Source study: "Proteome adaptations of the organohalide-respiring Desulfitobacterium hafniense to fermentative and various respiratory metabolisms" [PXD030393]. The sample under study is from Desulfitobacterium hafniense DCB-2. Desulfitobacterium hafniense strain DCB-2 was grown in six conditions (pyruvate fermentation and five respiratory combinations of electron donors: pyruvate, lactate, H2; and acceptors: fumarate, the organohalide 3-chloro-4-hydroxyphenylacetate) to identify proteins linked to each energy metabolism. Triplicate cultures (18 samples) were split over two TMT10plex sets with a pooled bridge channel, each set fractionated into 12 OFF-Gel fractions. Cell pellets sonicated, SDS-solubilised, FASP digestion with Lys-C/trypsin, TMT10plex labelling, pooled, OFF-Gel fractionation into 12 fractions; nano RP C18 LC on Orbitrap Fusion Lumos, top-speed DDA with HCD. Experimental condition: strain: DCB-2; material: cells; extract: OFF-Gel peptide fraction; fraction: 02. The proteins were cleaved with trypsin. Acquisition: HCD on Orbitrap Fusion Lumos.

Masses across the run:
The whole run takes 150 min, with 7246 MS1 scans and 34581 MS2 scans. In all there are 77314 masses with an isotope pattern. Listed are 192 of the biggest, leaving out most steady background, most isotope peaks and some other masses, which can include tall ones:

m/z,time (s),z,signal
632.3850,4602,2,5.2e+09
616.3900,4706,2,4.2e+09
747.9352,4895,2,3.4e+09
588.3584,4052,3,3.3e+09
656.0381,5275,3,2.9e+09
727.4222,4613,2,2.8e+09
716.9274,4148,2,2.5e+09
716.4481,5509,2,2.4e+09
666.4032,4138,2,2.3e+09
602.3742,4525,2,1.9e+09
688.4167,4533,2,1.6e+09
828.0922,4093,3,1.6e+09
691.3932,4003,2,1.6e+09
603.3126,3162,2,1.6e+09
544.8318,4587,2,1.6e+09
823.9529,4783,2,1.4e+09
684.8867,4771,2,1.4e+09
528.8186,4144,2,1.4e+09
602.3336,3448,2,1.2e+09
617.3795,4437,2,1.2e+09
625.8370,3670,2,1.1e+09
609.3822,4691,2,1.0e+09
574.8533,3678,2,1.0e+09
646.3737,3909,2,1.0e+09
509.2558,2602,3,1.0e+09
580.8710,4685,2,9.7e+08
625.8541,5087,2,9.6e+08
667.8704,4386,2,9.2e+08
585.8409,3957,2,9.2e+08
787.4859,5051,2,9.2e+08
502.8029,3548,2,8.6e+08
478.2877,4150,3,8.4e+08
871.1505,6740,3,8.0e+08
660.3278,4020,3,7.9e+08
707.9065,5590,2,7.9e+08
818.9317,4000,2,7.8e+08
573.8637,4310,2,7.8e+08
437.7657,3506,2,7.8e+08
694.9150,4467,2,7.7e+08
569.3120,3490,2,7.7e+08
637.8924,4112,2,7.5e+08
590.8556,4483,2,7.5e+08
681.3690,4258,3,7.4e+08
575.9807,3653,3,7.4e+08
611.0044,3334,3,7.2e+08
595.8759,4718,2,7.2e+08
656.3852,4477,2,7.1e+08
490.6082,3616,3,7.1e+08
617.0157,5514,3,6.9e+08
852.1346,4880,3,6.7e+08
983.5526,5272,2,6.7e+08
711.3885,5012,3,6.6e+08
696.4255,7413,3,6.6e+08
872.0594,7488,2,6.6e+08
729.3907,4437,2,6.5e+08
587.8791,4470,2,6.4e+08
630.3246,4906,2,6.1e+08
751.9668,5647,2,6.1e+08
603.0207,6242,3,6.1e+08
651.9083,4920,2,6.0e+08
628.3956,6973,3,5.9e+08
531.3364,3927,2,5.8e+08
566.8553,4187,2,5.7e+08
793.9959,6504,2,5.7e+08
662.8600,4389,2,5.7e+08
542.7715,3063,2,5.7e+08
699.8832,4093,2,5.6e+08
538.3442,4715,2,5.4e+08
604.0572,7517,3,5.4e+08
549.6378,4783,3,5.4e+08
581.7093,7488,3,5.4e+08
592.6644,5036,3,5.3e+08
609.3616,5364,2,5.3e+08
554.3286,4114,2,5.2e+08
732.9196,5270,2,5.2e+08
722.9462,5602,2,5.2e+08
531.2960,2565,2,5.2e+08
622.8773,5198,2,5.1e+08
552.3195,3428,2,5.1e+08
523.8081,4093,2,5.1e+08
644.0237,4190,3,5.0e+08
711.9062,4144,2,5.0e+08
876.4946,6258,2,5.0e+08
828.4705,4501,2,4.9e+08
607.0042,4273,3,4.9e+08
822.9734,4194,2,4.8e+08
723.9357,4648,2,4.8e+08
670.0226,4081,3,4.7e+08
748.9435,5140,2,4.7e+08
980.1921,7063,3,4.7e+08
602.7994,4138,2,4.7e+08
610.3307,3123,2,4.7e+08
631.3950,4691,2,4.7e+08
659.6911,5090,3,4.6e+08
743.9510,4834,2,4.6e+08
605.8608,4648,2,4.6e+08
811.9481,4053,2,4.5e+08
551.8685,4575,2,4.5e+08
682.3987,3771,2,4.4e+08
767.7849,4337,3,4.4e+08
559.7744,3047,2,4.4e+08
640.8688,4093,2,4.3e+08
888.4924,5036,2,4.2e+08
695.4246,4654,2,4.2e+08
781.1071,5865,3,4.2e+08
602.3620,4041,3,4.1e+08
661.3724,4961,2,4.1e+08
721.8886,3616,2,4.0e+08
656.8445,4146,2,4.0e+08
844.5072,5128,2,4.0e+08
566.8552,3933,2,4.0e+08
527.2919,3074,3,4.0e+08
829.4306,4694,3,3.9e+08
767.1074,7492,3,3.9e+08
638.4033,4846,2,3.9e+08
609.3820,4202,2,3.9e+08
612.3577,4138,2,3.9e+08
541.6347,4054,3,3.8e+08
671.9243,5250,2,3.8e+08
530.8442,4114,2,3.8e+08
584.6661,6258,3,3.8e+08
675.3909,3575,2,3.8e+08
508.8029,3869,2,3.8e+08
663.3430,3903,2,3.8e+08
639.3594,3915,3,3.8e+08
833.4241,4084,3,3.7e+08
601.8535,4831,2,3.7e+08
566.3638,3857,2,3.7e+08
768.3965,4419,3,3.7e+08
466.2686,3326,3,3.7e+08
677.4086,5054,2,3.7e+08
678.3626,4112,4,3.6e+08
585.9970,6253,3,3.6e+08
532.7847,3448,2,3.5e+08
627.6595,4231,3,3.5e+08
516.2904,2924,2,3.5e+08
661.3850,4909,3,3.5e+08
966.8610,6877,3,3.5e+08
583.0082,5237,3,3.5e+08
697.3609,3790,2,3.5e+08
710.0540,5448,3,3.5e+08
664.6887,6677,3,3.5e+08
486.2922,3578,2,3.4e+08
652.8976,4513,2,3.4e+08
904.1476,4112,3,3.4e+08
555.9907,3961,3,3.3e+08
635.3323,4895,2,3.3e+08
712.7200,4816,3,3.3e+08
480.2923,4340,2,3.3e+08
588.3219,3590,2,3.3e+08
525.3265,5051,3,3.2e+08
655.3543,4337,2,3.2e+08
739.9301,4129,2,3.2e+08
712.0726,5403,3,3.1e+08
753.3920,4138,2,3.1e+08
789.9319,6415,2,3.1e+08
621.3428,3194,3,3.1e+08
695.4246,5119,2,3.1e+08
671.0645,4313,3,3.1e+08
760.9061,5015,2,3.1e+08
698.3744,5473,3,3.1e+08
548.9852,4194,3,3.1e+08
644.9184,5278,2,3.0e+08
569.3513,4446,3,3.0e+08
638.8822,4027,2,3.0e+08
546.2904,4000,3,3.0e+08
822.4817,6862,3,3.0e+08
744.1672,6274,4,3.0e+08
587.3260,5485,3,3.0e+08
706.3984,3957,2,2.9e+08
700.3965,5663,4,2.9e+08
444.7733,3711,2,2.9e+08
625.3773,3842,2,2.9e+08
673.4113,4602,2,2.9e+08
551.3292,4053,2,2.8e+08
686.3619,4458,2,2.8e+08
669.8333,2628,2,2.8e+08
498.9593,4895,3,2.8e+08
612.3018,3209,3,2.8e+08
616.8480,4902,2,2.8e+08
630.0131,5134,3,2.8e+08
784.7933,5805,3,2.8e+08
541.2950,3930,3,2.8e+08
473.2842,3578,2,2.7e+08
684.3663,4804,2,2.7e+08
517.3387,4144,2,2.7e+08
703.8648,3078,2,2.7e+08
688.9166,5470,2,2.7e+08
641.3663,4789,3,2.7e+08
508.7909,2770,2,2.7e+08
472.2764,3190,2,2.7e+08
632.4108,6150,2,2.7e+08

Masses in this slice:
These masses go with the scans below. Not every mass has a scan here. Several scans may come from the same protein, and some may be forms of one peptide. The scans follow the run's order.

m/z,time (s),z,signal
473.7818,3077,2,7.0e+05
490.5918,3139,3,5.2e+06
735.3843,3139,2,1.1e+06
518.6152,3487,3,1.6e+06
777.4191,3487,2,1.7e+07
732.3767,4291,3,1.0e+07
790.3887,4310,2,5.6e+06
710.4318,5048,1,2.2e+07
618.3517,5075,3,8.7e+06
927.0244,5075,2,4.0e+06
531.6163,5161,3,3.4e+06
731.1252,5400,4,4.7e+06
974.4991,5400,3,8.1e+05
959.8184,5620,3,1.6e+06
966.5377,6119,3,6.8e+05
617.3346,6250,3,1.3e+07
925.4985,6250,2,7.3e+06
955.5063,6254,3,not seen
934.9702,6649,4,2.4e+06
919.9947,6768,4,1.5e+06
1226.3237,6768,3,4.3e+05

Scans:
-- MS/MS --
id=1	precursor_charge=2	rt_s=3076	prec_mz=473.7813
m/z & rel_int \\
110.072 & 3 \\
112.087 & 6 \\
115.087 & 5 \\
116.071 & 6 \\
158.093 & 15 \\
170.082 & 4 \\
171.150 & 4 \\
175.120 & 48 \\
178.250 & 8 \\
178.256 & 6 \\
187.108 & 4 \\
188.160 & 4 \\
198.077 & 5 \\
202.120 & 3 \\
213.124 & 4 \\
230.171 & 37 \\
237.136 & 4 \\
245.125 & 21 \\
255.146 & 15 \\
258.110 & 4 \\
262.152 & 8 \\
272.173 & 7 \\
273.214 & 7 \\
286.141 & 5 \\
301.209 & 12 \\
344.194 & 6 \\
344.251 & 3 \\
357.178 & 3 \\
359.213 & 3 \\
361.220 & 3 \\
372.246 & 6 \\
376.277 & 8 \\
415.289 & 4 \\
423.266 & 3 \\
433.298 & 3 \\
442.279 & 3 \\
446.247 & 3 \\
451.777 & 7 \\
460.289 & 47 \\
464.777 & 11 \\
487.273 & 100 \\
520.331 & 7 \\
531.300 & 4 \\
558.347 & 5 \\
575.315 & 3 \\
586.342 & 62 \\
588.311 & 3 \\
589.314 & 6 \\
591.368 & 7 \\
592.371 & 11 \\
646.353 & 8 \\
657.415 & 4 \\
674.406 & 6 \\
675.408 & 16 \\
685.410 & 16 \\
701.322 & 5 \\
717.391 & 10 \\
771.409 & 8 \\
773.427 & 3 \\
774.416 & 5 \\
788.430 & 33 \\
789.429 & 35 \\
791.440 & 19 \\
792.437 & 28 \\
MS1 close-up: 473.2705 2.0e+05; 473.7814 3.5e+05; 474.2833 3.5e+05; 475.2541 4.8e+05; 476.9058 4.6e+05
Fragment ions: y1 +R (175.120), y2 +S (262.152), y3 +V (361.220), y4 +V (460.289), y5 +D (575.315), y6 +A (646.353), b1 +(+229.16)-A (301.209), b2 +A (372.246), b3 +D (487.273), b4 +V (586.342), b5 +V (685.410), y1-NH3 (158.093), y2-NH3 (245.125), y3-NH3 (344.194), y4-H2O (442.279), a1 (273.214), a2 (344.251), a4 (558.347), a5 (657.415), precursor-H2O 2+ (464.777), internal VS (187.108), internal ADV (286.141), immonium R-NH3 (112.087), whole tag (230.171)
Top hit: (+229.16)-AADVVSR - confident
Source protein: Coenzyme A biosynthesis bifunctional protein CoaBC (coaBC, B8FSC0)

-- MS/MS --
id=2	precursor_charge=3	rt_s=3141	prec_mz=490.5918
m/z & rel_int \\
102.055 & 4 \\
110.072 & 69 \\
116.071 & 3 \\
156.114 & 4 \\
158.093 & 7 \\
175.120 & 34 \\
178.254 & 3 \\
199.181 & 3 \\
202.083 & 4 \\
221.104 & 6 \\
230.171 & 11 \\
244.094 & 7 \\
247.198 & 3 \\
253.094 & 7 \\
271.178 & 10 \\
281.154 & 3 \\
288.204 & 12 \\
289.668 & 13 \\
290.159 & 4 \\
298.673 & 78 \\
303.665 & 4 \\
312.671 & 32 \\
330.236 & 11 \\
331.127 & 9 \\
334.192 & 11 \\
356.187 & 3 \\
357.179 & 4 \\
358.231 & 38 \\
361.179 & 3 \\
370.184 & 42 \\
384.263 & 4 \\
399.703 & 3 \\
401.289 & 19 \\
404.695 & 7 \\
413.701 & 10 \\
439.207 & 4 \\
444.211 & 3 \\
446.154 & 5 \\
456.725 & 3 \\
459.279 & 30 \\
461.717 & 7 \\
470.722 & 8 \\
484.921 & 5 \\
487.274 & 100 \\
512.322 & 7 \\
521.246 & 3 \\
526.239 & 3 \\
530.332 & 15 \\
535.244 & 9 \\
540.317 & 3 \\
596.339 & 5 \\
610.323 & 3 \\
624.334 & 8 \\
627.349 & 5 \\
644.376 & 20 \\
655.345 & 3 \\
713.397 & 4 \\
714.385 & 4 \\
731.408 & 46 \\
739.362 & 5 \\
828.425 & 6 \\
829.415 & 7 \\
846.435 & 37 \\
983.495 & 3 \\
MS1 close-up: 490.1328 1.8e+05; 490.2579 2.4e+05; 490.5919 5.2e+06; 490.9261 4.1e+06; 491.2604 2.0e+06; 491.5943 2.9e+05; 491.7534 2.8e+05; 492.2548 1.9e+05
Fragment ions: y1 +R (175.120), y2 +L (288.204), y3 +L (401.289), y4 +E (530.332), y5 +N (644.376), y6 +S (731.408), y7 +D (846.435), y8 +H (983.495), b1 +(+229.16)-Q (358.231), b2 +E (487.274), b3 +H (624.334), b3 2+ (312.671), b4 +D (739.362), b4 2+ (370.184), b5 2+ +S (413.701), b6 2+ +N (470.722), b7 2+ +E (535.244), y1-NH3 (158.093), y2-NH3 (271.178), y3-NH3 (384.263), y4-H2O (512.322), y5-NH3 (627.349), y6-H2O (713.397), y6-NH3 (714.385), y7-H2O (828.425), y7-NH3 (829.415), b3-H2O 2+ (303.665), b4-H2O 2+ (361.179), b5-H2O 2+ (404.695), b6-H2O 2+ (461.717), b7-H2O 2+ (526.239), a1 (330.236), a2 (459.279), a3 (596.339), precursor-NH3 3+ (484.921), internal SN (202.083), internal NE (244.094), internal HD (253.094), internal SNE (331.127), internal NEL (357.179), internal SNEL (444.211), internal DSNE (446.154), immonium E (102.055), immonium H (110.072), whole tag (230.171)
Top hit: (+229.16)-QEHDSNELLR - confident
Source protein: Phosphonate ABC transporter, periplasmic phosphonate-binding protein (Dhaf_1232, B8G174)

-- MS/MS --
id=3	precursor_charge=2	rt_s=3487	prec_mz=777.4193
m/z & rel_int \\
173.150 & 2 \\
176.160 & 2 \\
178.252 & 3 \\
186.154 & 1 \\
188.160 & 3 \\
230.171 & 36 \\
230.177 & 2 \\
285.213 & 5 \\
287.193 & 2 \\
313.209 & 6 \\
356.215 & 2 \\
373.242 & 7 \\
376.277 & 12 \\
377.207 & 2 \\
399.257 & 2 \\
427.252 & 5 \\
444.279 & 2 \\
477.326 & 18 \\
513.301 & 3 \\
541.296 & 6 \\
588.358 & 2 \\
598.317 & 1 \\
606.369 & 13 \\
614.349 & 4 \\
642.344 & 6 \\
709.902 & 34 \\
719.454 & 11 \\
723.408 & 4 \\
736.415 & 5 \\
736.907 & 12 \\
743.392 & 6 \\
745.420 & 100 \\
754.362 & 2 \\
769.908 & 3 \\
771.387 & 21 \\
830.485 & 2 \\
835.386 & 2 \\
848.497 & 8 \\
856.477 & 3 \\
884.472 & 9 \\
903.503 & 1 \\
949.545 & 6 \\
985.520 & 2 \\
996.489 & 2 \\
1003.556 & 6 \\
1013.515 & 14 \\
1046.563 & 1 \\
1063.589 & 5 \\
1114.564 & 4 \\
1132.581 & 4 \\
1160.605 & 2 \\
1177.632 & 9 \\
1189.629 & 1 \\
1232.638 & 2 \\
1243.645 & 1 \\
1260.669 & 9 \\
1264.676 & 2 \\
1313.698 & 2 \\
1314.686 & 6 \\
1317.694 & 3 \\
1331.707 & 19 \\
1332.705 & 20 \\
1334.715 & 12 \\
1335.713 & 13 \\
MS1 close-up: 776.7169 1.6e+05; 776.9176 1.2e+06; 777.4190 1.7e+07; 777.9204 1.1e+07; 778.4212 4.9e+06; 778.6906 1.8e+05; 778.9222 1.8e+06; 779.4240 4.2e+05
Fragment ions: y1 +K(+229.16) (376.277), y2 +T (477.326), y3 +E (606.369), y4 +I (719.454), y5 +E (848.497), y6 +T (949.545), y7 +N (1063.589), y8 +N (1177.632), b1 +(+229.16)-M(+15.99) (377.207), b5 (835.386), y3-H2O (588.358), y5-H2O (830.485), y7-NH3 (1046.563), y8-NH3 (1160.605), b2-CH4SO (427.252), b3-CH4SO (541.296), b4-CH4SO (642.344), b5-CH4SO (771.387), b6-CH4SO (884.472), b7-CH4SO (1013.515), b8-CH4SO (1114.564), precursor-CH4SO 2+ (745.420), whole tag (230.171)
Top hit: (+229.16)-M(+15.99)NNTEIETK(+229.16) - confident
Source protein: Uncharacterized protein (Dhaf_3172, B8G1E2)

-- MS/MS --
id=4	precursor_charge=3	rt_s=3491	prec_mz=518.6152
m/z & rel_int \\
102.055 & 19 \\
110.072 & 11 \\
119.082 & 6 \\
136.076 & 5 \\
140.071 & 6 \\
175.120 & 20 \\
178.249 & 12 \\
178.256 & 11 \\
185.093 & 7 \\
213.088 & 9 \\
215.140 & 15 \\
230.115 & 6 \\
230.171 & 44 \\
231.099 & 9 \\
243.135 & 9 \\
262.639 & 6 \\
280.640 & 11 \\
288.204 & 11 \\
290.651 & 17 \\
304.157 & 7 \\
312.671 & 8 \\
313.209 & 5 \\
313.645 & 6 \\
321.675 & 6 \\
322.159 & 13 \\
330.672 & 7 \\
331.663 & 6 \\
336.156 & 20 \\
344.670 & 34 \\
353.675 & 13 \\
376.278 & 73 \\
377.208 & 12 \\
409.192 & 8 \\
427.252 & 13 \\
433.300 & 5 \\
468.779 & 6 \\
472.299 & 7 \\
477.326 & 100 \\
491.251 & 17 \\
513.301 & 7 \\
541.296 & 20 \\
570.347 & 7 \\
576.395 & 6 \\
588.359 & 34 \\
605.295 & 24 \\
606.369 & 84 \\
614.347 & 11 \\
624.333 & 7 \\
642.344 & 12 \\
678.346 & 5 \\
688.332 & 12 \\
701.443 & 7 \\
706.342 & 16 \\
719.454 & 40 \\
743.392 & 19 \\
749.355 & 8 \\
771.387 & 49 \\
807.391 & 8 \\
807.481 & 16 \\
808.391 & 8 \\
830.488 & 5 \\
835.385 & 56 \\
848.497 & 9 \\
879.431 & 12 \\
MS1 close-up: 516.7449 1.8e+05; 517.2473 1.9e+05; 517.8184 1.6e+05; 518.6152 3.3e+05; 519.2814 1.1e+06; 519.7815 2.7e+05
Same neutral mass as scan 3, in a different charge state and at about the same time. Shared peaks include that scan's b1, b5, y1, y2, y3, y4 and y5.
Fragment ions: y1 +K(+229.16) (376.278), y2 +T (477.326), y3 +E (606.369), y4 +I (719.454), y5 +E (848.497), b1 +(+229.16)-M(+15.99) (377.208), b2 +N (491.251), b3 +N (605.295), b4 +T (706.342), b5 +E (835.385), y3-H2O (588.359), y4-H2O (701.443), y5-H2O (830.488), b2-CH4SO (427.252), b3-CH4SO (541.296), b4-CH4SO (642.344), b4-H2O (688.332), b5-CH4SO (771.387), a4 (678.346), a5 (807.391), internal TE-H2O (213.088), internal EI-CO (215.140), internal TE (231.099), internal EI (243.135), immonium E (102.055), whole tag (230.171), a5 13C (808.391)
Top hit: (+229.16)-M(+15.99)NNTEIETK(+229.16) - confident
Source protein: Uncharacterized protein (Dhaf_3172, B8G1E2)

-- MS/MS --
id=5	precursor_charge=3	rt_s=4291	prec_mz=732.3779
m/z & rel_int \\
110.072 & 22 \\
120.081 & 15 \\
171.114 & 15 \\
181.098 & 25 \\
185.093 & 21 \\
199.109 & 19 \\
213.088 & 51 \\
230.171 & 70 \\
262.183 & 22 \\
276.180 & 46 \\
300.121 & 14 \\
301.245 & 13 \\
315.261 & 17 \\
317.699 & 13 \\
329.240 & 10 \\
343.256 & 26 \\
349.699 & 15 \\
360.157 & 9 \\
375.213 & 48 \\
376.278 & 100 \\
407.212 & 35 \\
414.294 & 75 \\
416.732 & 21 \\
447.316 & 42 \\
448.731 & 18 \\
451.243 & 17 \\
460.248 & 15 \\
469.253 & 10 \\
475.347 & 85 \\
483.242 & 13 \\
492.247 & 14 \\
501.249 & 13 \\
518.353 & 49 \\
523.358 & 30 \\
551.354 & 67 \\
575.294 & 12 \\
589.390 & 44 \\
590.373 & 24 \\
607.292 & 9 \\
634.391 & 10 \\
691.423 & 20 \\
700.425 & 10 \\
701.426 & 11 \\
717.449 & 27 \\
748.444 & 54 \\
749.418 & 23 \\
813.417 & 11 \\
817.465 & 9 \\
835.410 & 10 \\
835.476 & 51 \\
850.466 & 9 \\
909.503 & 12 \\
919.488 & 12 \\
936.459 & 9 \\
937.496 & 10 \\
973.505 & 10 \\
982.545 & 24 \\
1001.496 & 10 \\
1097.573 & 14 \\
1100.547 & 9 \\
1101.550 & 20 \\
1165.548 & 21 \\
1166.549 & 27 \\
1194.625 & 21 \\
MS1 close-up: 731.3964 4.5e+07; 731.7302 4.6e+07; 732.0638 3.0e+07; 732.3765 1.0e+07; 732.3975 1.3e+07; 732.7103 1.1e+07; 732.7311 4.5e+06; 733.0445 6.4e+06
Fragment ions: y1 +K(+229.16) (376.278), y2 +V (475.347), y3 +D (590.373), y4 +T (691.423), y5 +G (748.444), y6 +S (835.476), y7 +F (982.545), y8 +D (1097.573), y9 +P (1194.625), b1 +(+229.16)-I (343.256), b2 +A (414.294), b3 +H (551.354), b3 2+ (276.180), b4 2+ +M(+15.99) (349.699), b5 +D (813.417), b5 2+ (407.212), b7 +TS (1001.496), b7 2+ (501.249), b9 2+ +PD (607.292), y6-H2O (817.465), b4-CH4SO (634.391), b5-CH4SO (749.418), b6-CH4SO (850.466), b6-H2O 2+ (448.731), b7-CH4SO (937.496), b7-H2O 2+ (492.247), a1 (315.261), a3 (523.358), a7 (973.505), internal SP (185.093), internal PD (213.088), internal SPD (300.121), internal PDF (360.157), immonium H (110.072), immonium F (120.081), whole tag (230.171)
Top hit: (+229.16)-IAHM(+15.99)DTSPDFSGTDVK(+229.16) - confident
Source protein: Peptidase T (pepT, B8G1J0)

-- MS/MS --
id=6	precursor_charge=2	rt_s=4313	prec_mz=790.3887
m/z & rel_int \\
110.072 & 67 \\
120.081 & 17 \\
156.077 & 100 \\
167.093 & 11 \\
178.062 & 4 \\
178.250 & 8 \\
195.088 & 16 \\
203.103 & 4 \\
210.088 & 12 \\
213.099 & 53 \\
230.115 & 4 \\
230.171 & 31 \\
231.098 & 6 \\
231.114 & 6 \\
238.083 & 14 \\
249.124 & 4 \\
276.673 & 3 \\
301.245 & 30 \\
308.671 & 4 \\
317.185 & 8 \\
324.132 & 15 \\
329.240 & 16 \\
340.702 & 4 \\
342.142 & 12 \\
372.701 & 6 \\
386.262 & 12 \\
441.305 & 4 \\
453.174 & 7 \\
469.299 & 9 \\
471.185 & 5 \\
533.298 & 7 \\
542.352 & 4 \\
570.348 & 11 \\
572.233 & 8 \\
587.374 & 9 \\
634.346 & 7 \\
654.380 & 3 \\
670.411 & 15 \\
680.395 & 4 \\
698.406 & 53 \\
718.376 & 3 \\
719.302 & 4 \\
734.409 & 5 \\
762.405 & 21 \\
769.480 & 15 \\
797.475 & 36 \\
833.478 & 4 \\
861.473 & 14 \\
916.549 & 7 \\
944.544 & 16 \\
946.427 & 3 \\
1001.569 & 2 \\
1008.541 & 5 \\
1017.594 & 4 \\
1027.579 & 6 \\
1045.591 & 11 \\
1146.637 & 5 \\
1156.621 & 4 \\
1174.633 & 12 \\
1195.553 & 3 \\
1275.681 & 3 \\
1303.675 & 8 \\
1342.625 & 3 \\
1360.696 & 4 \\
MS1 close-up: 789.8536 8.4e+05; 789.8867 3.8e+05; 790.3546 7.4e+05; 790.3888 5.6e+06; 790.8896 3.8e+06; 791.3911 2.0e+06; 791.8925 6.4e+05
Fragment ions: y1 +H (156.077), y2 +G (213.099), y3 +E (342.142), y4 +E (471.185), y5 +T (572.233), y6 +F (719.302), y8 +QV (946.427), b1 +(+229.16)-V (329.240), b2 +G (386.262), b3 +M(+15.99) (533.298), b4 +T (634.346), b5 +Q (762.405), b6 +V (861.473), b7 +F (1008.541), y2-H2O (195.088), y3-H2O (324.132), y4-H2O (453.174), b3-CH4SO (469.299), b4-CH4SO (570.348), b5-CH4SO (698.406), b6-CH4SO (797.475), b7-CH4SO (944.544), b8-CH4SO (1045.591), b9-CH4SO (1174.633), b10-CH4SO (1303.675), b11-CH4SO (1360.696), a1 (301.245), a5 (734.409), a6 (833.478), internal TE-CO (203.103), internal TQ (230.115), internal TE (231.098), internal FT-H2O (231.114), internal FT (249.124), immonium H (110.072), immonium F (120.081), whole tag (230.171)
Top hit: (+229.16)-VGM(+15.99)TQVFTEEGH - confident
Source protein: Large ribosomal subunit protein uL3 (rplC, Q250N2)

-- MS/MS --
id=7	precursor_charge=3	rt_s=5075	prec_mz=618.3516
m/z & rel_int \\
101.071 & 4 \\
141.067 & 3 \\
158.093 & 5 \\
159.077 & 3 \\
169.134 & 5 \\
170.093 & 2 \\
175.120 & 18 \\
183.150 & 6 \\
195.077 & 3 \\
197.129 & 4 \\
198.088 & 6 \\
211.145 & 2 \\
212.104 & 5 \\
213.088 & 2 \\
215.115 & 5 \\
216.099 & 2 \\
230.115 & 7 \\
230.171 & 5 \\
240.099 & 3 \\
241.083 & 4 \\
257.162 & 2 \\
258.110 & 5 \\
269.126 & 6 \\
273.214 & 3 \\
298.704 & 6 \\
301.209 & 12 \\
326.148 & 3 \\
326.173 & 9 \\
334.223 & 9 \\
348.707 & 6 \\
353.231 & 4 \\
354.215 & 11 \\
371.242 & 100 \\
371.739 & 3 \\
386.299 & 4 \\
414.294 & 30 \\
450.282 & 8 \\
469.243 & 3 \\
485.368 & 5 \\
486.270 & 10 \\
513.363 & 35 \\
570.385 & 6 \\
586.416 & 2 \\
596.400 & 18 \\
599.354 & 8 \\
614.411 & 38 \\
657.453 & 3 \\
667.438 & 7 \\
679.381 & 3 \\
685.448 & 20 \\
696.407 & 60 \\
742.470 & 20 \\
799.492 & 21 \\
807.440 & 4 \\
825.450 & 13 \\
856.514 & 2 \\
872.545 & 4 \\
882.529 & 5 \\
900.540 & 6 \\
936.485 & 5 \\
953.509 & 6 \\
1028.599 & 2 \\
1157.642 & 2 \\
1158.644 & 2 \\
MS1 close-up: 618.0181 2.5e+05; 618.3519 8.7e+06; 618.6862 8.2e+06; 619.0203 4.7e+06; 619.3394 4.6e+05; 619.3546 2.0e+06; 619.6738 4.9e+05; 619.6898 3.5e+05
Fragment ions: y1 +R (175.120), y3 +PV (371.242), y4 +D (486.270), y5 +L (599.354), y6 +P (696.407), y6 2+ (348.707), y7 +E (825.450), y8 +Q (953.509), b1 +(+229.16)-A (301.209), b2 +L (414.294), b3 +V (513.363), b4 +T (614.411), b5 +A (685.448), b6 +G (742.470), b7 +G (799.492), b8 +T (900.540), b9 +Q (1028.599), b10 +E (1157.642), y1-NH3 (158.093), y2-NH3 (257.162), y3-H2O (353.231), y3-NH3 (354.215), y4-NH3 (469.243), y6-NH3 (679.381), y7-H2O (807.440), y8-NH3 (936.485), b4-H2O (596.400), b5-H2O (667.438), b8-H2O (882.529), a1 (273.214), a2 (386.299), a3 (485.368), a4 (586.416), a5 (657.453), a8 (872.545), internal GT-H2O (141.067), internal GT (159.077), internal PV-CO (169.134), internal PL-CO (183.150), internal PV (197.129), internal GGT-H2O (198.088), internal PL (211.145), internal TQ-H2O (212.104), internal DP (213.088), internal GGT (216.099), internal TQ (230.115), internal QE-H2O (240.099), internal QE (258.110), internal PLD (326.173), immonium Q (101.071), whole tag (230.171), b10 13C (1158.644)
Top hit: (+229.16)-ALVTAGGTQEPLDPVR - confident
Source protein: Coenzyme A biosynthesis bifunctional protein CoaBC (coaBC, B8FSC0)

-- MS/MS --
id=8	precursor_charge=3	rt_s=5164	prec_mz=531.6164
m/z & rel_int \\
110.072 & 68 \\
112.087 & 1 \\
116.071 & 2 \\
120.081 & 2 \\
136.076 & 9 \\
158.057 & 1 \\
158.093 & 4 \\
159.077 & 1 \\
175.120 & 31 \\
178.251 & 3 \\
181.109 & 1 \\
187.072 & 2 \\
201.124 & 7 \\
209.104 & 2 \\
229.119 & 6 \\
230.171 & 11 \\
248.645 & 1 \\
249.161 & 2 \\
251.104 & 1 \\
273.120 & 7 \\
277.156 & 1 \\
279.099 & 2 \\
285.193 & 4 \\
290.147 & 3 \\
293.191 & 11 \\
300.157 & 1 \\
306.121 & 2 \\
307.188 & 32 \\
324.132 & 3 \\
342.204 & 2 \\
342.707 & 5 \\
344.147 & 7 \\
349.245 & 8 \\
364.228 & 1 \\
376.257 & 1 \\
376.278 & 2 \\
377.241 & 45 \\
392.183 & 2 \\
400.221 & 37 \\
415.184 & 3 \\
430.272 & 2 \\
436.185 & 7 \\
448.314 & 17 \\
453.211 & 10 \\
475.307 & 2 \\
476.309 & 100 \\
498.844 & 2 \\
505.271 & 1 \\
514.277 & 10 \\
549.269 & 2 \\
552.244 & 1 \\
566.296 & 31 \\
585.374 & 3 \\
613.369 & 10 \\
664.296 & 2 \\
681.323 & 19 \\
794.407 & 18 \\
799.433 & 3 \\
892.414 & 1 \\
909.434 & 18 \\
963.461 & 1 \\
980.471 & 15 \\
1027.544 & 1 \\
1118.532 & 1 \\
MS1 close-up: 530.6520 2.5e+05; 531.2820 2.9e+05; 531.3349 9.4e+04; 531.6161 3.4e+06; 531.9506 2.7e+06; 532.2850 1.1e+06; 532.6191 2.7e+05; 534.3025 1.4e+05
Fragment ions: y1 +R (175.120), y2 +D (290.147), y3 +Y (453.211), y4 +L (566.296), y5 +D (681.323), y6 +L (794.407), y7 +D (909.434), y8 +A (980.471), b1 +(+229.16)-F (377.241), b2 +V (476.309), b3 +H (613.369), b3 2+ (307.188), b4 2+ +A (342.707), b5 +D (799.433), b5 2+ (400.221), b7 +LD (1027.544), b7 2+ (514.277), y1-NH3 (158.093), y2-NH3 (273.120), y3-NH3 (436.185), y4-NH3 (549.269), y5-NH3 (664.296), y7-NH3 (892.414), b7-H2O 2+ (505.271), a1 (349.245), a2 (448.314), a3 (585.374), internal AD-CO (159.077), internal HA-CO (181.109), internal AD (187.072), internal DL-CO (201.124), internal HA (209.104), internal DL (229.119), internal LY-CO (249.161), internal YD-CO (251.104), internal LY (277.156), internal YD (279.099), internal ADL (300.157), internal HAD (324.132), internal LDL (342.204), internal DLD (344.147), internal DLY (392.183), internal ADLD (415.184), immonium H (110.072), immonium R-NH3 (112.087), immonium F (120.081), immonium Y (136.076), whole tag (230.171)
Top hit: (+229.16)-FVHADLDLYDR - confident
Source protein: Phosphonate ABC transporter, periplasmic phosphonate-binding protein (Dhaf_1232, B8G174)

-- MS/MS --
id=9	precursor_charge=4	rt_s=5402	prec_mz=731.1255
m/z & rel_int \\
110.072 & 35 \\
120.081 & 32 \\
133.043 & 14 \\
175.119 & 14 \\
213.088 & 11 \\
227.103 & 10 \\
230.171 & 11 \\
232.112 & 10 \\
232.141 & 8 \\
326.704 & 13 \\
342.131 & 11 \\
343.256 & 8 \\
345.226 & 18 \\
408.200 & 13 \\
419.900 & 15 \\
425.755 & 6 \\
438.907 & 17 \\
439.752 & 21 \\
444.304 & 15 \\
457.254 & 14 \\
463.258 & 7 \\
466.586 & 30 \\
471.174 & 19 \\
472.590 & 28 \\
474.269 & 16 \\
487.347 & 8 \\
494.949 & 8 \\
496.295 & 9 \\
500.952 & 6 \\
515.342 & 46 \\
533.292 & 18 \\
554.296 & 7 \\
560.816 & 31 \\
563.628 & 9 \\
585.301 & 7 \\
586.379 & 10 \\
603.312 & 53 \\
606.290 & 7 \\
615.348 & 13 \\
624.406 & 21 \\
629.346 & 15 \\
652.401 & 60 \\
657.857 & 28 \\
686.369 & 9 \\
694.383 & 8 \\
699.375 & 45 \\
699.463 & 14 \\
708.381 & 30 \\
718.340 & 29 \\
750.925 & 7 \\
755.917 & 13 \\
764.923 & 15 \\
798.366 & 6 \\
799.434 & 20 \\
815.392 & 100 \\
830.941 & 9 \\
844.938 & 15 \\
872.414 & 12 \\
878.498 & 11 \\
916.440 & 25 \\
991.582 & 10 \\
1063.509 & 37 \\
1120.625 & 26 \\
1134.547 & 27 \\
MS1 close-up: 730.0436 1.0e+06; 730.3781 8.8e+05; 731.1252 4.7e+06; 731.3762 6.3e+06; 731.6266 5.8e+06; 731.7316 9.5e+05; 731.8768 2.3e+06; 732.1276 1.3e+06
Fragment ions: y1 +R (175.119), y2 +G (232.141), y3 +I (345.226), y4 +E (474.269), y5 +E (603.312), y6 +D (718.340), y7 +P (815.392), y7 2+ (408.200), y8 +T (916.440), y9 +F (1063.509), y10 +A (1134.547), b1 +(+229.16)-L (343.256), b2 +T (444.304), b3 +A (515.342), b4 +H (652.401), b4 2+ (326.704), b6 +PE (878.498), b6 2+ (439.752), b7 +I (991.582), b7 2+ (496.295), b8 +E (1120.625), b8 2+ (560.816), b9 2+ +H (629.346), b9 3+ (419.900), b10 2+ +G (657.857), b10 3+ (438.907), b11 2+ +T (708.381), b11 3+ (472.590), b12 2+ +I (764.923), b13 2+ +C(+57.02) (844.938), b13 3+ (563.628), y5-H2O (585.301), y7-NH3 (798.366), b11-H2O 2+ (699.375), b12-H2O 2+ (755.917), a3 (487.347), a4 (624.406), internal PD (213.088), internal PE (227.103), internal PDE (342.131), internal PDEE (471.174), internal PEIEH (606.290), immonium H (110.072), immonium F (120.081), immonium C(cam) (133.043), whole tag (230.171)
Top hit: (+229.16)-LTAHPEIEHGTIC(+57.02)VAFTPDEEIGR - confident
Source protein: Peptidase T (pepT, B8G1J0)

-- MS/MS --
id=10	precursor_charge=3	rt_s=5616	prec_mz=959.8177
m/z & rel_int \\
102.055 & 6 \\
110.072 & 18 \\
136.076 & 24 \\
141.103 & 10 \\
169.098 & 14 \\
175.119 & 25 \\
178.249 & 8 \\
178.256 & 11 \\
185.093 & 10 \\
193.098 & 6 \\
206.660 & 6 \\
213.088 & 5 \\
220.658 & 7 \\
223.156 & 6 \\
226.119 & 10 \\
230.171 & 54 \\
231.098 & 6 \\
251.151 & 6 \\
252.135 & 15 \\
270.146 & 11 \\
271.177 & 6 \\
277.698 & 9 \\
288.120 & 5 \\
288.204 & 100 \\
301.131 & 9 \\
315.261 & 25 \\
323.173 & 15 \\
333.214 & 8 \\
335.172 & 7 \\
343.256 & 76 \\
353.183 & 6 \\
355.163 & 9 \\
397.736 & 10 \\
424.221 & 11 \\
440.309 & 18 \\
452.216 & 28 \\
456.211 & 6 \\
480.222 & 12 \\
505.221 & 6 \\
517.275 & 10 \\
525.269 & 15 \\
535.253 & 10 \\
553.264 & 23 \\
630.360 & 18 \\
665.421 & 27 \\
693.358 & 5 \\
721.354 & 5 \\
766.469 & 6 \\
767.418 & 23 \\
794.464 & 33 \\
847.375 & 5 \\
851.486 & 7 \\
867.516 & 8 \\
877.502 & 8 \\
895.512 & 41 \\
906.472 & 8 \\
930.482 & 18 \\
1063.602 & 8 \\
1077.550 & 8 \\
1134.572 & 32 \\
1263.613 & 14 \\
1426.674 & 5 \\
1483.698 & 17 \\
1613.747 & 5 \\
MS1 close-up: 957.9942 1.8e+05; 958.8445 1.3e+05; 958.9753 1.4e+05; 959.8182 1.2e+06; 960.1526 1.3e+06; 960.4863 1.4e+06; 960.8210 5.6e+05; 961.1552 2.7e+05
Fragment ions: y1 +R (175.119), y2 +I (288.204), y4 +ND (517.275), y5 +L (630.360), y6 +H (767.418), y7 +Y (930.482), y8 +F (1077.550), y9 +G (1134.572), y10 +E (1263.613), y11 +Y (1426.674), y12 +G (1483.698), b1 +(+229.16)-L (343.256), b2 +P (440.309), b4 +PQ (665.421), b5 +E (794.464), b6 +T (895.512), b8 +PA (1063.602), y2-NH3 (271.177), b6-H2O (877.502), a1 (315.261), a5 (766.469), a6 (867.516), internal PA-CO (141.103), internal PA (169.098), internal ET-H2O (213.088), internal HL-CO (223.156), internal PQ (226.119), internal ET (231.098), internal HL (251.151), internal TPA-H2O (252.135), internal TPA (270.146), internal TEG (288.120), internal YH (301.131), internal PPQ (323.173), internal PQE (355.163), internal PPQE (452.216), internal PQET (456.211), internal HLND (480.222), internal GFYH (505.221), internal PPQET (553.264), immonium E (102.055), immonium H (110.072), immonium Y (136.076), whole tag (230.171)
Top hit: (+229.16)-LPPQETPATTEGYEGFYHLNDIR - confident
Source protein: Peptidase T (pepT, B8G1J0)

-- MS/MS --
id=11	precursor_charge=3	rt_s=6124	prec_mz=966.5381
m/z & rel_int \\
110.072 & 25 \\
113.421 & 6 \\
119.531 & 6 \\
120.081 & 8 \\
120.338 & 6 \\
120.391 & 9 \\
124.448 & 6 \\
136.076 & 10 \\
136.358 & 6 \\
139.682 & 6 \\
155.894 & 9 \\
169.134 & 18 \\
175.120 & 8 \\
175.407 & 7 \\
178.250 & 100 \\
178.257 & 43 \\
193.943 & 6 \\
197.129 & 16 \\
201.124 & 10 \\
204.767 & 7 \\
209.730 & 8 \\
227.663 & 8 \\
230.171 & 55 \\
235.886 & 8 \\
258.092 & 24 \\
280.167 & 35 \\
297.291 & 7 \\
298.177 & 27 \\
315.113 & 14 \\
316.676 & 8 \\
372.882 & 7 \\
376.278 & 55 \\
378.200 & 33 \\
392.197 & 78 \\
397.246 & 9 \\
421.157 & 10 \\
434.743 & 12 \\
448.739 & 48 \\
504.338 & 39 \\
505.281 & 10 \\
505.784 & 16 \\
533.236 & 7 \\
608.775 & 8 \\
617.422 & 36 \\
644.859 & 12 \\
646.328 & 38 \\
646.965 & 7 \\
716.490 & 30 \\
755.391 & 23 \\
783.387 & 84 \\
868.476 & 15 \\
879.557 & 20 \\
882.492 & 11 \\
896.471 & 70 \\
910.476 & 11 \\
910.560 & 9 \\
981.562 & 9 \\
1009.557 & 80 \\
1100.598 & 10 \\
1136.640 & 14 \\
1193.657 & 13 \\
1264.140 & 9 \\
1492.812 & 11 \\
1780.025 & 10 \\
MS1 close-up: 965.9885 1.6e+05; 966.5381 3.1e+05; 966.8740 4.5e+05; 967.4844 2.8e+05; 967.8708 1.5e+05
Fragment ions: y1 +K(+229.16) (376.278), y2 +Q (504.338), y3 +I (617.422), y4 +V (716.490), y5 +Y (879.557), y7 +PC(+57.02) (1136.640), y8 +G (1193.657), y11 +VEA (1492.812), b4 (646.328), b5 +H (783.387), b5 2+ (392.197), b6 +L (896.471), b6 2+ (448.739), b7 +I (1009.557), b7 2+ (505.281), b10-H2O 2+ (644.859), a5 (755.391), a6 (868.476), a7 (981.562), internal PV-CO (169.134), internal PV (197.129), internal VT (201.124), internal PC(+57.02) (258.092), internal PVT-H2O (280.167), internal PVT (298.177), internal GPC(+57.02) (315.113), internal PVTV (397.246), internal PC(+57.02)Y (421.157), immonium H (110.072), immonium Y (136.076), whole tag (230.171)
Top hit: (+229.16)-TEEGHLIPVTVVEAGPC(+57.02)YVIQK(+229.16) - confident
Source protein: Large ribosomal subunit protein uL3 (rplC, Q250N2)

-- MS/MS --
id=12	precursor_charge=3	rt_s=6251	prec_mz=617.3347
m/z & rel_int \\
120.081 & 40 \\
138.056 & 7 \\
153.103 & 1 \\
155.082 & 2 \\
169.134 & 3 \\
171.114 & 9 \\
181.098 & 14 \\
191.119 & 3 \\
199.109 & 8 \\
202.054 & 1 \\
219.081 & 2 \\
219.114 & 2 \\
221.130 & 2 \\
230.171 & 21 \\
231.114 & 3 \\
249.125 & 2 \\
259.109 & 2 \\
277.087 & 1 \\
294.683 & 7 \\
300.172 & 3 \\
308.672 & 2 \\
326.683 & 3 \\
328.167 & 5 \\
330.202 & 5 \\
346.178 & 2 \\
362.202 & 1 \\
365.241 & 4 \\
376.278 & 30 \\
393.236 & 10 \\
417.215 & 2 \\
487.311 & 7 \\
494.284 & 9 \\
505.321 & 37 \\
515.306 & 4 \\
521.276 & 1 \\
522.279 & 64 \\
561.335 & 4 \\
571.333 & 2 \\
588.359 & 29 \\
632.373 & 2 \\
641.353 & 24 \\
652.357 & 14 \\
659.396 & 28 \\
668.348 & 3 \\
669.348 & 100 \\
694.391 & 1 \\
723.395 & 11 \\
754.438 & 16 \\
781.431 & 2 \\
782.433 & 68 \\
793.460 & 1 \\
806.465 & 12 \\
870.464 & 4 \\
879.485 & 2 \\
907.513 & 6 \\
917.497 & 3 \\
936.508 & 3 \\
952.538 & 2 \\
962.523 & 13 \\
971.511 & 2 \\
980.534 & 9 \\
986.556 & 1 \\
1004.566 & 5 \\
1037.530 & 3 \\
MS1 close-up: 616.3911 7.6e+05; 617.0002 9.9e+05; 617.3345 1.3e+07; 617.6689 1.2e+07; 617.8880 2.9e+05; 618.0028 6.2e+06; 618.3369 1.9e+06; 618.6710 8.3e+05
Fragment ions: y1 +K(+229.16) (376.278), y2 +E (505.321), y3 +M(+15.99) (652.357), y3 2+ (326.683), y4 +A (723.395), y4 2+ (362.202), y5 +F (870.464), y6 +T (971.511), b1 +(+229.16)-Y (393.236), b2 +E (522.279), b3 +F (669.348), b4 +I (782.433), b5 +P (879.485), b6 +T (980.534), y2-H2O (487.311), y3-CH4SO (588.359), y3-CH4SO 2+ (294.683), y4-CH4SO (659.396), y4-CH4SO 2+ (330.202), y5-CH4SO (806.465), y6-CH4SO (907.513), y7-CH4SO (1004.566), b6-H2O (962.523), a1 (365.241), a2 (494.284), a3 (641.353), a4 (754.438), a6 (952.538), internal PT-CO (171.114), internal PT-H2O (181.098), internal FA-CO (191.119), internal PT (199.109), internal AM(+15.99) (219.081), internal FA (219.114), internal TF-CO (221.130), internal TF-H2O (231.114), internal TF (249.125), internal M(+15.99)E (277.087), internal PTF-H2O (328.167), internal PTF (346.178), internal PTFA (417.215), immonium F (120.081), whole tag (230.171)
Top hit: (+229.16)-YEFIPTFAM(+15.99)EK(+229.16) - confident
Source protein: Peptidase T (pepT, B8G1J0)

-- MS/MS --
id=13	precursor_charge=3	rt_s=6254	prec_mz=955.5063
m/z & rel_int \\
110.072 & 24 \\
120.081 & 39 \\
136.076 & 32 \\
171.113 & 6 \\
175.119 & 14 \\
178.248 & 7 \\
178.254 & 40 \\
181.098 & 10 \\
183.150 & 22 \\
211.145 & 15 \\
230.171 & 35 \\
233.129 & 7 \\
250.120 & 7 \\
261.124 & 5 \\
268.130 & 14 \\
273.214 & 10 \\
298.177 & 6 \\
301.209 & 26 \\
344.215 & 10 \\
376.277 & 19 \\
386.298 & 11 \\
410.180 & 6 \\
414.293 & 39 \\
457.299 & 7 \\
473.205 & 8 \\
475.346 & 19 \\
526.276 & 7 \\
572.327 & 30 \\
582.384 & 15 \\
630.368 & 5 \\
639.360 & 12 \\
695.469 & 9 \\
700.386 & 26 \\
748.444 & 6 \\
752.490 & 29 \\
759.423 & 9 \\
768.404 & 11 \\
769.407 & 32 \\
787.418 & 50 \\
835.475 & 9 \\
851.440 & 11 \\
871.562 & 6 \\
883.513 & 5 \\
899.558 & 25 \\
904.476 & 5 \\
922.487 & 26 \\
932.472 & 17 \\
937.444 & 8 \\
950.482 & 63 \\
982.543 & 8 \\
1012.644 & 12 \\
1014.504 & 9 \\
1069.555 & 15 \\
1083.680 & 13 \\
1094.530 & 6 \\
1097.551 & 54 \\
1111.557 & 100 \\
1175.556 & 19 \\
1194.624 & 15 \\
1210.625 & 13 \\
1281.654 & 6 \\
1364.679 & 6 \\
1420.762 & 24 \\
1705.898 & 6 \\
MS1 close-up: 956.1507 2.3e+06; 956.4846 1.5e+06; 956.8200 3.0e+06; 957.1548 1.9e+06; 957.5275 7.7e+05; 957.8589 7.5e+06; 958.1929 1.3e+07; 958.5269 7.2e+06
Against scan 5, this peptide measures about 669.39 Da heavier. The peaks in common include that scan's y1, y2, y5, y6, y7 and y9. Moved by the same mass: scan 5's b1 to 1012.644 (b8 here), b2 to 1083.680 (b9 here).
Fragment ions: y1 +K(+229.16) (376.277), y2 +V (475.346), y5 +GTD (748.444), y6 +S (835.475), y7 +F (982.543), y9 +PD (1194.624), y10 +S (1281.654), b1 +(+229.16)-A (301.209), b2 +I (414.293), b4 +PA (582.384), b5 +I (695.469), b6 +G (752.490), b7 +F (899.558), b8 +I (1012.644), b9 +A (1083.680), a1 (273.214), a2 (386.298), a7 (871.562), immonium H (110.072), immonium F (120.081), whole tag (230.171)
Top hit: (+229.16)-AIPAIGFIAHM(+15.99)DTSPDFSGTDVK(+229.16) - confident
Source protein: Peptidase T (pepT, B8G1J0)

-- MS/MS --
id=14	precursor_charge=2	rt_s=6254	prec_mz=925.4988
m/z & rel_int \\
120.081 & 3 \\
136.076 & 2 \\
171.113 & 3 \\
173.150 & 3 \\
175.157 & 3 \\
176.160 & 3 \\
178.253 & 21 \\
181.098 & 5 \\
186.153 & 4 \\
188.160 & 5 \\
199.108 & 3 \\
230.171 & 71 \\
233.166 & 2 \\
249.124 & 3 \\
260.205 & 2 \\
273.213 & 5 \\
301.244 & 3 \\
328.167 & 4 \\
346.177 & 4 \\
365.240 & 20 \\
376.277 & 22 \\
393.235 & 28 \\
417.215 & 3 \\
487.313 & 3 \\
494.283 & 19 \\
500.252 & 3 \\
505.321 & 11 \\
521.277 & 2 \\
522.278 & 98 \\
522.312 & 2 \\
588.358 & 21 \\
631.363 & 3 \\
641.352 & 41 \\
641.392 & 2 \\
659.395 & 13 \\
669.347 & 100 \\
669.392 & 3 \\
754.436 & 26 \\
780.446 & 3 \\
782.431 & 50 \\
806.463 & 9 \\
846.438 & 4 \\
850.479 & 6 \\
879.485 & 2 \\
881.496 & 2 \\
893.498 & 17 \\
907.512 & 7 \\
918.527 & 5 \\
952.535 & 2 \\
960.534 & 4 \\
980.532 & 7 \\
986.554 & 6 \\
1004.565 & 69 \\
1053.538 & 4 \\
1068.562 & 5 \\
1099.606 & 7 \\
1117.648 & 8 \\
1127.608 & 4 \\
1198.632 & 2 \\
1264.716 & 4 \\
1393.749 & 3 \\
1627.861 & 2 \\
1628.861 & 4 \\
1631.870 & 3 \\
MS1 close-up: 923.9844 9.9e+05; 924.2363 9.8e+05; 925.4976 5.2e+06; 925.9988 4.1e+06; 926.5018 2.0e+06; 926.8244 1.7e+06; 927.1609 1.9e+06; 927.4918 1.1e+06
Same neutral mass as scan 12, in a different charge state and at about the same time. Recurring here: that scan's b1, b2, b3, b4, b5, b6, y1 and y2.
Fragment ions: y1 +K(+229.16) (376.277), y2 +E (505.321), y7 (1068.562), b1 +(+229.16)-Y (393.235), b2 +E (522.278), b3 +F (669.347), b4 +I (782.431), b5 +P (879.485), b6 +T (980.532), b7 +F (1127.608), b8 +A (1198.632), y2-H2O (487.313), y3-CH4SO (588.358), y4-CH4SO (659.395), y5-CH4SO (806.463), y6-CH4SO (907.512), y7-CH4SO (1004.565), y8-CH4SO (1117.648), y9-CH4SO (1264.716), a1 (365.240), a2 (494.283), a3 (641.352), a4 (754.436), a6 (952.535), a7 (1099.606), precursor-CH4SO 2+ (893.498), internal PT-CO (171.113), internal PT-H2O (181.098), internal PT (199.108), internal TF (249.124), internal PTF-H2O (328.167), internal PTF (346.177), internal PTFA (417.215), immonium F (120.081), immonium Y (136.076), whole tag (230.171)
Top hit: (+229.16)-YEFIPTFAM(+15.99)EK(+229.16) - confident
Source protein: Peptidase T (pepT, B8G1J0)

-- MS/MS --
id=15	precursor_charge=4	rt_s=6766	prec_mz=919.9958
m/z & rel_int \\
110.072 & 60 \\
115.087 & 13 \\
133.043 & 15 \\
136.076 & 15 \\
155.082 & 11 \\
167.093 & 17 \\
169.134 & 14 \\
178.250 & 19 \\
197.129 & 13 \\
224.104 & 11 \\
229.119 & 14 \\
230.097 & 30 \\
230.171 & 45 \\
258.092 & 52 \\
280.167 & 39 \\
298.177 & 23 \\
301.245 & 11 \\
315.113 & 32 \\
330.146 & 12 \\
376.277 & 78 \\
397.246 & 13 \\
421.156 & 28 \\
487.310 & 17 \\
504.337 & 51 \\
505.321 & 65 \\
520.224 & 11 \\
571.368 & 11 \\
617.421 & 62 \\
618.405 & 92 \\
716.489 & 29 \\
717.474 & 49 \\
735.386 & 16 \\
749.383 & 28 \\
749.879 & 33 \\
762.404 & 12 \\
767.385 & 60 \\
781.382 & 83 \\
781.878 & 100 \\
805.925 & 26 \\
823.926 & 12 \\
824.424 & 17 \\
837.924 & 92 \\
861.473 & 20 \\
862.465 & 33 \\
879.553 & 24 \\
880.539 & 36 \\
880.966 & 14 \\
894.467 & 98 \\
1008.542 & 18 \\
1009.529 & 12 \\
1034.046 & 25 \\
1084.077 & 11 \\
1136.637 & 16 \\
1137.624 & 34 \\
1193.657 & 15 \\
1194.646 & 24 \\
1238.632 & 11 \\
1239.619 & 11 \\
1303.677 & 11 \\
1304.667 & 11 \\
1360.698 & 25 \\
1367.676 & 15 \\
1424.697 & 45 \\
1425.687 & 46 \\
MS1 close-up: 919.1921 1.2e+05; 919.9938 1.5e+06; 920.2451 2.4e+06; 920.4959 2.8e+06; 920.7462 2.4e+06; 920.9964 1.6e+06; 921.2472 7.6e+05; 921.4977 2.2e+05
Fragment ions: y1 +K(+229.16) (376.277), y2 +Q (504.337), y3 +I (617.421), y4 +V (716.489), y5 +Y (879.553), y7 +PC(+57.02) (1136.637), y8 +G (1193.657), b5 (762.404), b6 +V (861.473), b7 +F (1008.542), b9 +TE (1238.632), b10 +E (1367.676), b11 +G (1424.697), b12 2+ +H (781.382), b13 2+ +L (837.924), b14 2+ +I (894.467), y2-NH3 (487.310), b10-CH4SO (1303.677), b11-CH4SO (1360.698), b17-H2O 2+ (1034.046), b18-NH3 2+ (1084.077), a1 (301.245), internal GP (155.082), internal PV-CO (169.134), internal PV (197.129), internal VE (229.119), internal PC(+57.02)-CO (230.097), internal PC(+57.02) (258.092), internal PVT-H2O (280.167), internal PVT (298.177), internal GPC(+57.02) (315.113), internal PVTV (397.246), internal PC(+57.02)Y (421.156), internal PC(+57.02)YV (520.224), immonium H (110.072), immonium C(cam) (133.043), immonium Y (136.076), whole tag (230.171), b12 2+ 13C (781.878)
Top hit: (+229.16)-VGM(+15.99)TQVFTEEGHLIPVTVVEAGPC(+57.02)YVIQK(+229.16) picked at isotope +1 - leaning; else (+229.16)-VGM(+15.99)TQVFTEEGHLIPVTVVEAGPC(+57.02)YVIQ(+0.98)K(+229.16) - doubtful
Deamidation and a 13C precursor both add about 1 Da.
Source protein: Large ribosomal subunit protein uL3 (rplC, Q250N2)

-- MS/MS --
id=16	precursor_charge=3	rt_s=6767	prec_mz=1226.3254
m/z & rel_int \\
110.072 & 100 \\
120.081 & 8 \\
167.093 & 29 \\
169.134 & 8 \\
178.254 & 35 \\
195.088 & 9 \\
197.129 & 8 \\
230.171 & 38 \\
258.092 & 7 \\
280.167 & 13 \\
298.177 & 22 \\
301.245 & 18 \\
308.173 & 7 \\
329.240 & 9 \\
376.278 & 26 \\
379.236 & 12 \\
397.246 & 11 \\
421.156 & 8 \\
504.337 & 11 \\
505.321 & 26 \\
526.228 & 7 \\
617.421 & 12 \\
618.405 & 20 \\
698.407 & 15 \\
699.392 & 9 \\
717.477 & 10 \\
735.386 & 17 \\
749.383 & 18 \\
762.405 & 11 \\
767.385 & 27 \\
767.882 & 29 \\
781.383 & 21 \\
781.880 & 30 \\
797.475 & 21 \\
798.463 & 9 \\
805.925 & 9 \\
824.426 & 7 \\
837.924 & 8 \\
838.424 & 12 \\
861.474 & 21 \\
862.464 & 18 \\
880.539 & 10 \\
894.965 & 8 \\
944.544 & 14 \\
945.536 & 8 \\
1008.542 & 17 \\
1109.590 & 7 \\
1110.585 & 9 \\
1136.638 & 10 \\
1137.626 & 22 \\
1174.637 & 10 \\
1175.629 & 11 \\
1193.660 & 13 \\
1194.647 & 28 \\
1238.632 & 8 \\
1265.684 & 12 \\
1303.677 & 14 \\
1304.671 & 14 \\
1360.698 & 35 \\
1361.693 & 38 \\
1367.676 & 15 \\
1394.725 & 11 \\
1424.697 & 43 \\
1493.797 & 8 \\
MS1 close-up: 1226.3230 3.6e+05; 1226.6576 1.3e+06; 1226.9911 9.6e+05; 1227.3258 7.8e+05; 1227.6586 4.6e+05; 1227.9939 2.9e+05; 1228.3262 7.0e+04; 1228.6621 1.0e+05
Against scan 6, the neutral mass is about 2097.19 Da heavier. Recurring here: that scan's b1, b5, b6 and b7.
Fragment ions: y1 +K(+229.16) (376.278), y2 +Q(+0.98) (505.321), y3 +I (618.405), y4 +V (717.477), y5 +Y (880.539), y7 +PC(+57.02) (1137.626), y8 +G (1194.647), y9 +A (1265.684), y10 +E (1394.725), y11 +V (1493.797), b1 +(+229.16)-V (329.240), b5 (762.405), b6 +V (861.474), b7 +F (1008.542), b8 +T (1109.590), b9 +E (1238.632), b10 +E (1367.676), b11 +G (1424.697), b12 2+ +H (781.383), b13 2+ +L (837.924), b5-CH4SO (698.407), b6-CH4SO (797.475), b7-CH4SO (944.544), b9-CH4SO (1174.637), b10-CH4SO (1303.677), b11-CH4SO (1360.698), a1 (301.245), internal GH-CO (167.093), internal PV-CO (169.134), internal GH (195.088), internal PV (197.129), internal PC(+57.02) (258.092), internal PVT-H2O (280.167), internal PVT (298.177), internal GHL (308.173), internal PVTV (397.246), internal PC(+57.02)Y (421.156), immonium H (110.072), immonium F (120.081), whole tag (230.171), b12 2+ 13C (781.880), b13 2+ 13C (838.424), b8 13C (1110.585), b10-CH4SO 13C (1304.671), b11-CH4SO 13C (1361.693)
Top hit: (+229.16)-VGM(+15.99)TQVFTEEGHLIPVTVVEAGPC(+57.02)YVIQ(+0.98)K(+229.16) - confident
Source protein: Large ribosomal subunit protein uL3 (rplC, Q250N2)

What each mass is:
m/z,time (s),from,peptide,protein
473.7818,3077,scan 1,(+229.16)-AADVVSR,coaBC
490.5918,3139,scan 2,(+229.16)-QEHDSNELLR,"Phosphonate ABC transporter, periplasmic phosphonate-binding protein (B8G174)"
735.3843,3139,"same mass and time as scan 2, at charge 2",(+229.16)-QEHDSNELLR,"Phosphonate ABC transporter, periplasmic phosphonate-binding protein (B8G174)"
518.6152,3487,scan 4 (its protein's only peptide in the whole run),(+229.16)-M(+15.99)NNTEIETK(+229.16),Uncharacterized protein (B8G1E2) (rests on one peptide)
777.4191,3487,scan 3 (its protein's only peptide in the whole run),(+229.16)-M(+15.99)NNTEIETK(+229.16),Uncharacterized protein (B8G1E2) (rests on one peptide)
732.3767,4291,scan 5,(+229.16)-IAHM(+15.99)DTSPDFSGTDVK(+229.16),pepT
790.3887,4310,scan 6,(+229.16)-VGM(+15.99)TQVFTEEGH,rplC
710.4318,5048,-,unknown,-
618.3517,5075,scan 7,(+229.16)-ALVTAGGTQEPLDPVR,coaBC
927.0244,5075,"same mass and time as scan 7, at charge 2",(+229.16)-ALVTAGGTQEPLDPVR,coaBC
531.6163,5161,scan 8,(+229.16)-FVHADLDLYDR,"Phosphonate ABC transporter, periplasmic phosphonate-binding protein (B8G174)"
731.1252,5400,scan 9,(+229.16)-LTAHPEIEHGTIC(+57.02)VAFTPDEEIGR,pepT
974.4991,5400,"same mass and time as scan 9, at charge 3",(+229.16)-LTAHPEIEHGTIC(+57.02)VAFTPDEEIGR,pepT
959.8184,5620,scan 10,(+229.16)-LPPQETPATTEGYEGFYHLNDIR,pepT
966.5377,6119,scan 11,(+229.16)-TEEGHLIPVTVVEAGPC(+57.02)YVIQK(+229.16),rplC
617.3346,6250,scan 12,(+229.16)-YEFIPTFAM(+15.99)EK(+229.16),pepT
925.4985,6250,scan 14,(+229.16)-YEFIPTFAM(+15.99)EK(+229.16),pepT
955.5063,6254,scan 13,(+229.16)-AIPAIGFIAHM(+15.99)DTSPDFSGTDVK(+229.16),pepT
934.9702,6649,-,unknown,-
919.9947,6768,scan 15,(+229.16)-VGM(+15.99)TQVFTEEGHLIPVTVVEAGPC(+57.02)YVIQK(+229.16) picked at isotope +1 (uncertain),rplC
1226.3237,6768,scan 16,(+229.16)-VGM(+15.99)TQVFTEEGHLIPVTVVEAGPC(+57.02)YVIQ(+0.98)K(+229.16),rplC

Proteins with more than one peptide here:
- Scans 1 and 7: 2 peptides of Coenzyme A biosynthesis bifunctional protein CoaBC (coaBC, B8FSC0). These scans cover residues 20-26 and 190-205 of its 400 residues.
- Scans 2 and 8: 2 peptides of Phosphonate ABC transporter, periplasmic phosphonate-binding protein (Dhaf_1232, B8G174). These scans cover residues 56-65 and 300-310 of its 321 residues.
- Scans 5, 9, 10, 12, 13 and 14: 5 peptides of Peptidase T (pepT, B8G1J0). These scans cover residues 68-90, 155-178, 246-268 and 382-392 of its 410 residues.
- Scans 6, 11, 15 and 16: 3 peptides of Large ribosomal subunit protein uL3 (rplC, Q250N2). These scans cover residues 13-41 of its 212 residues.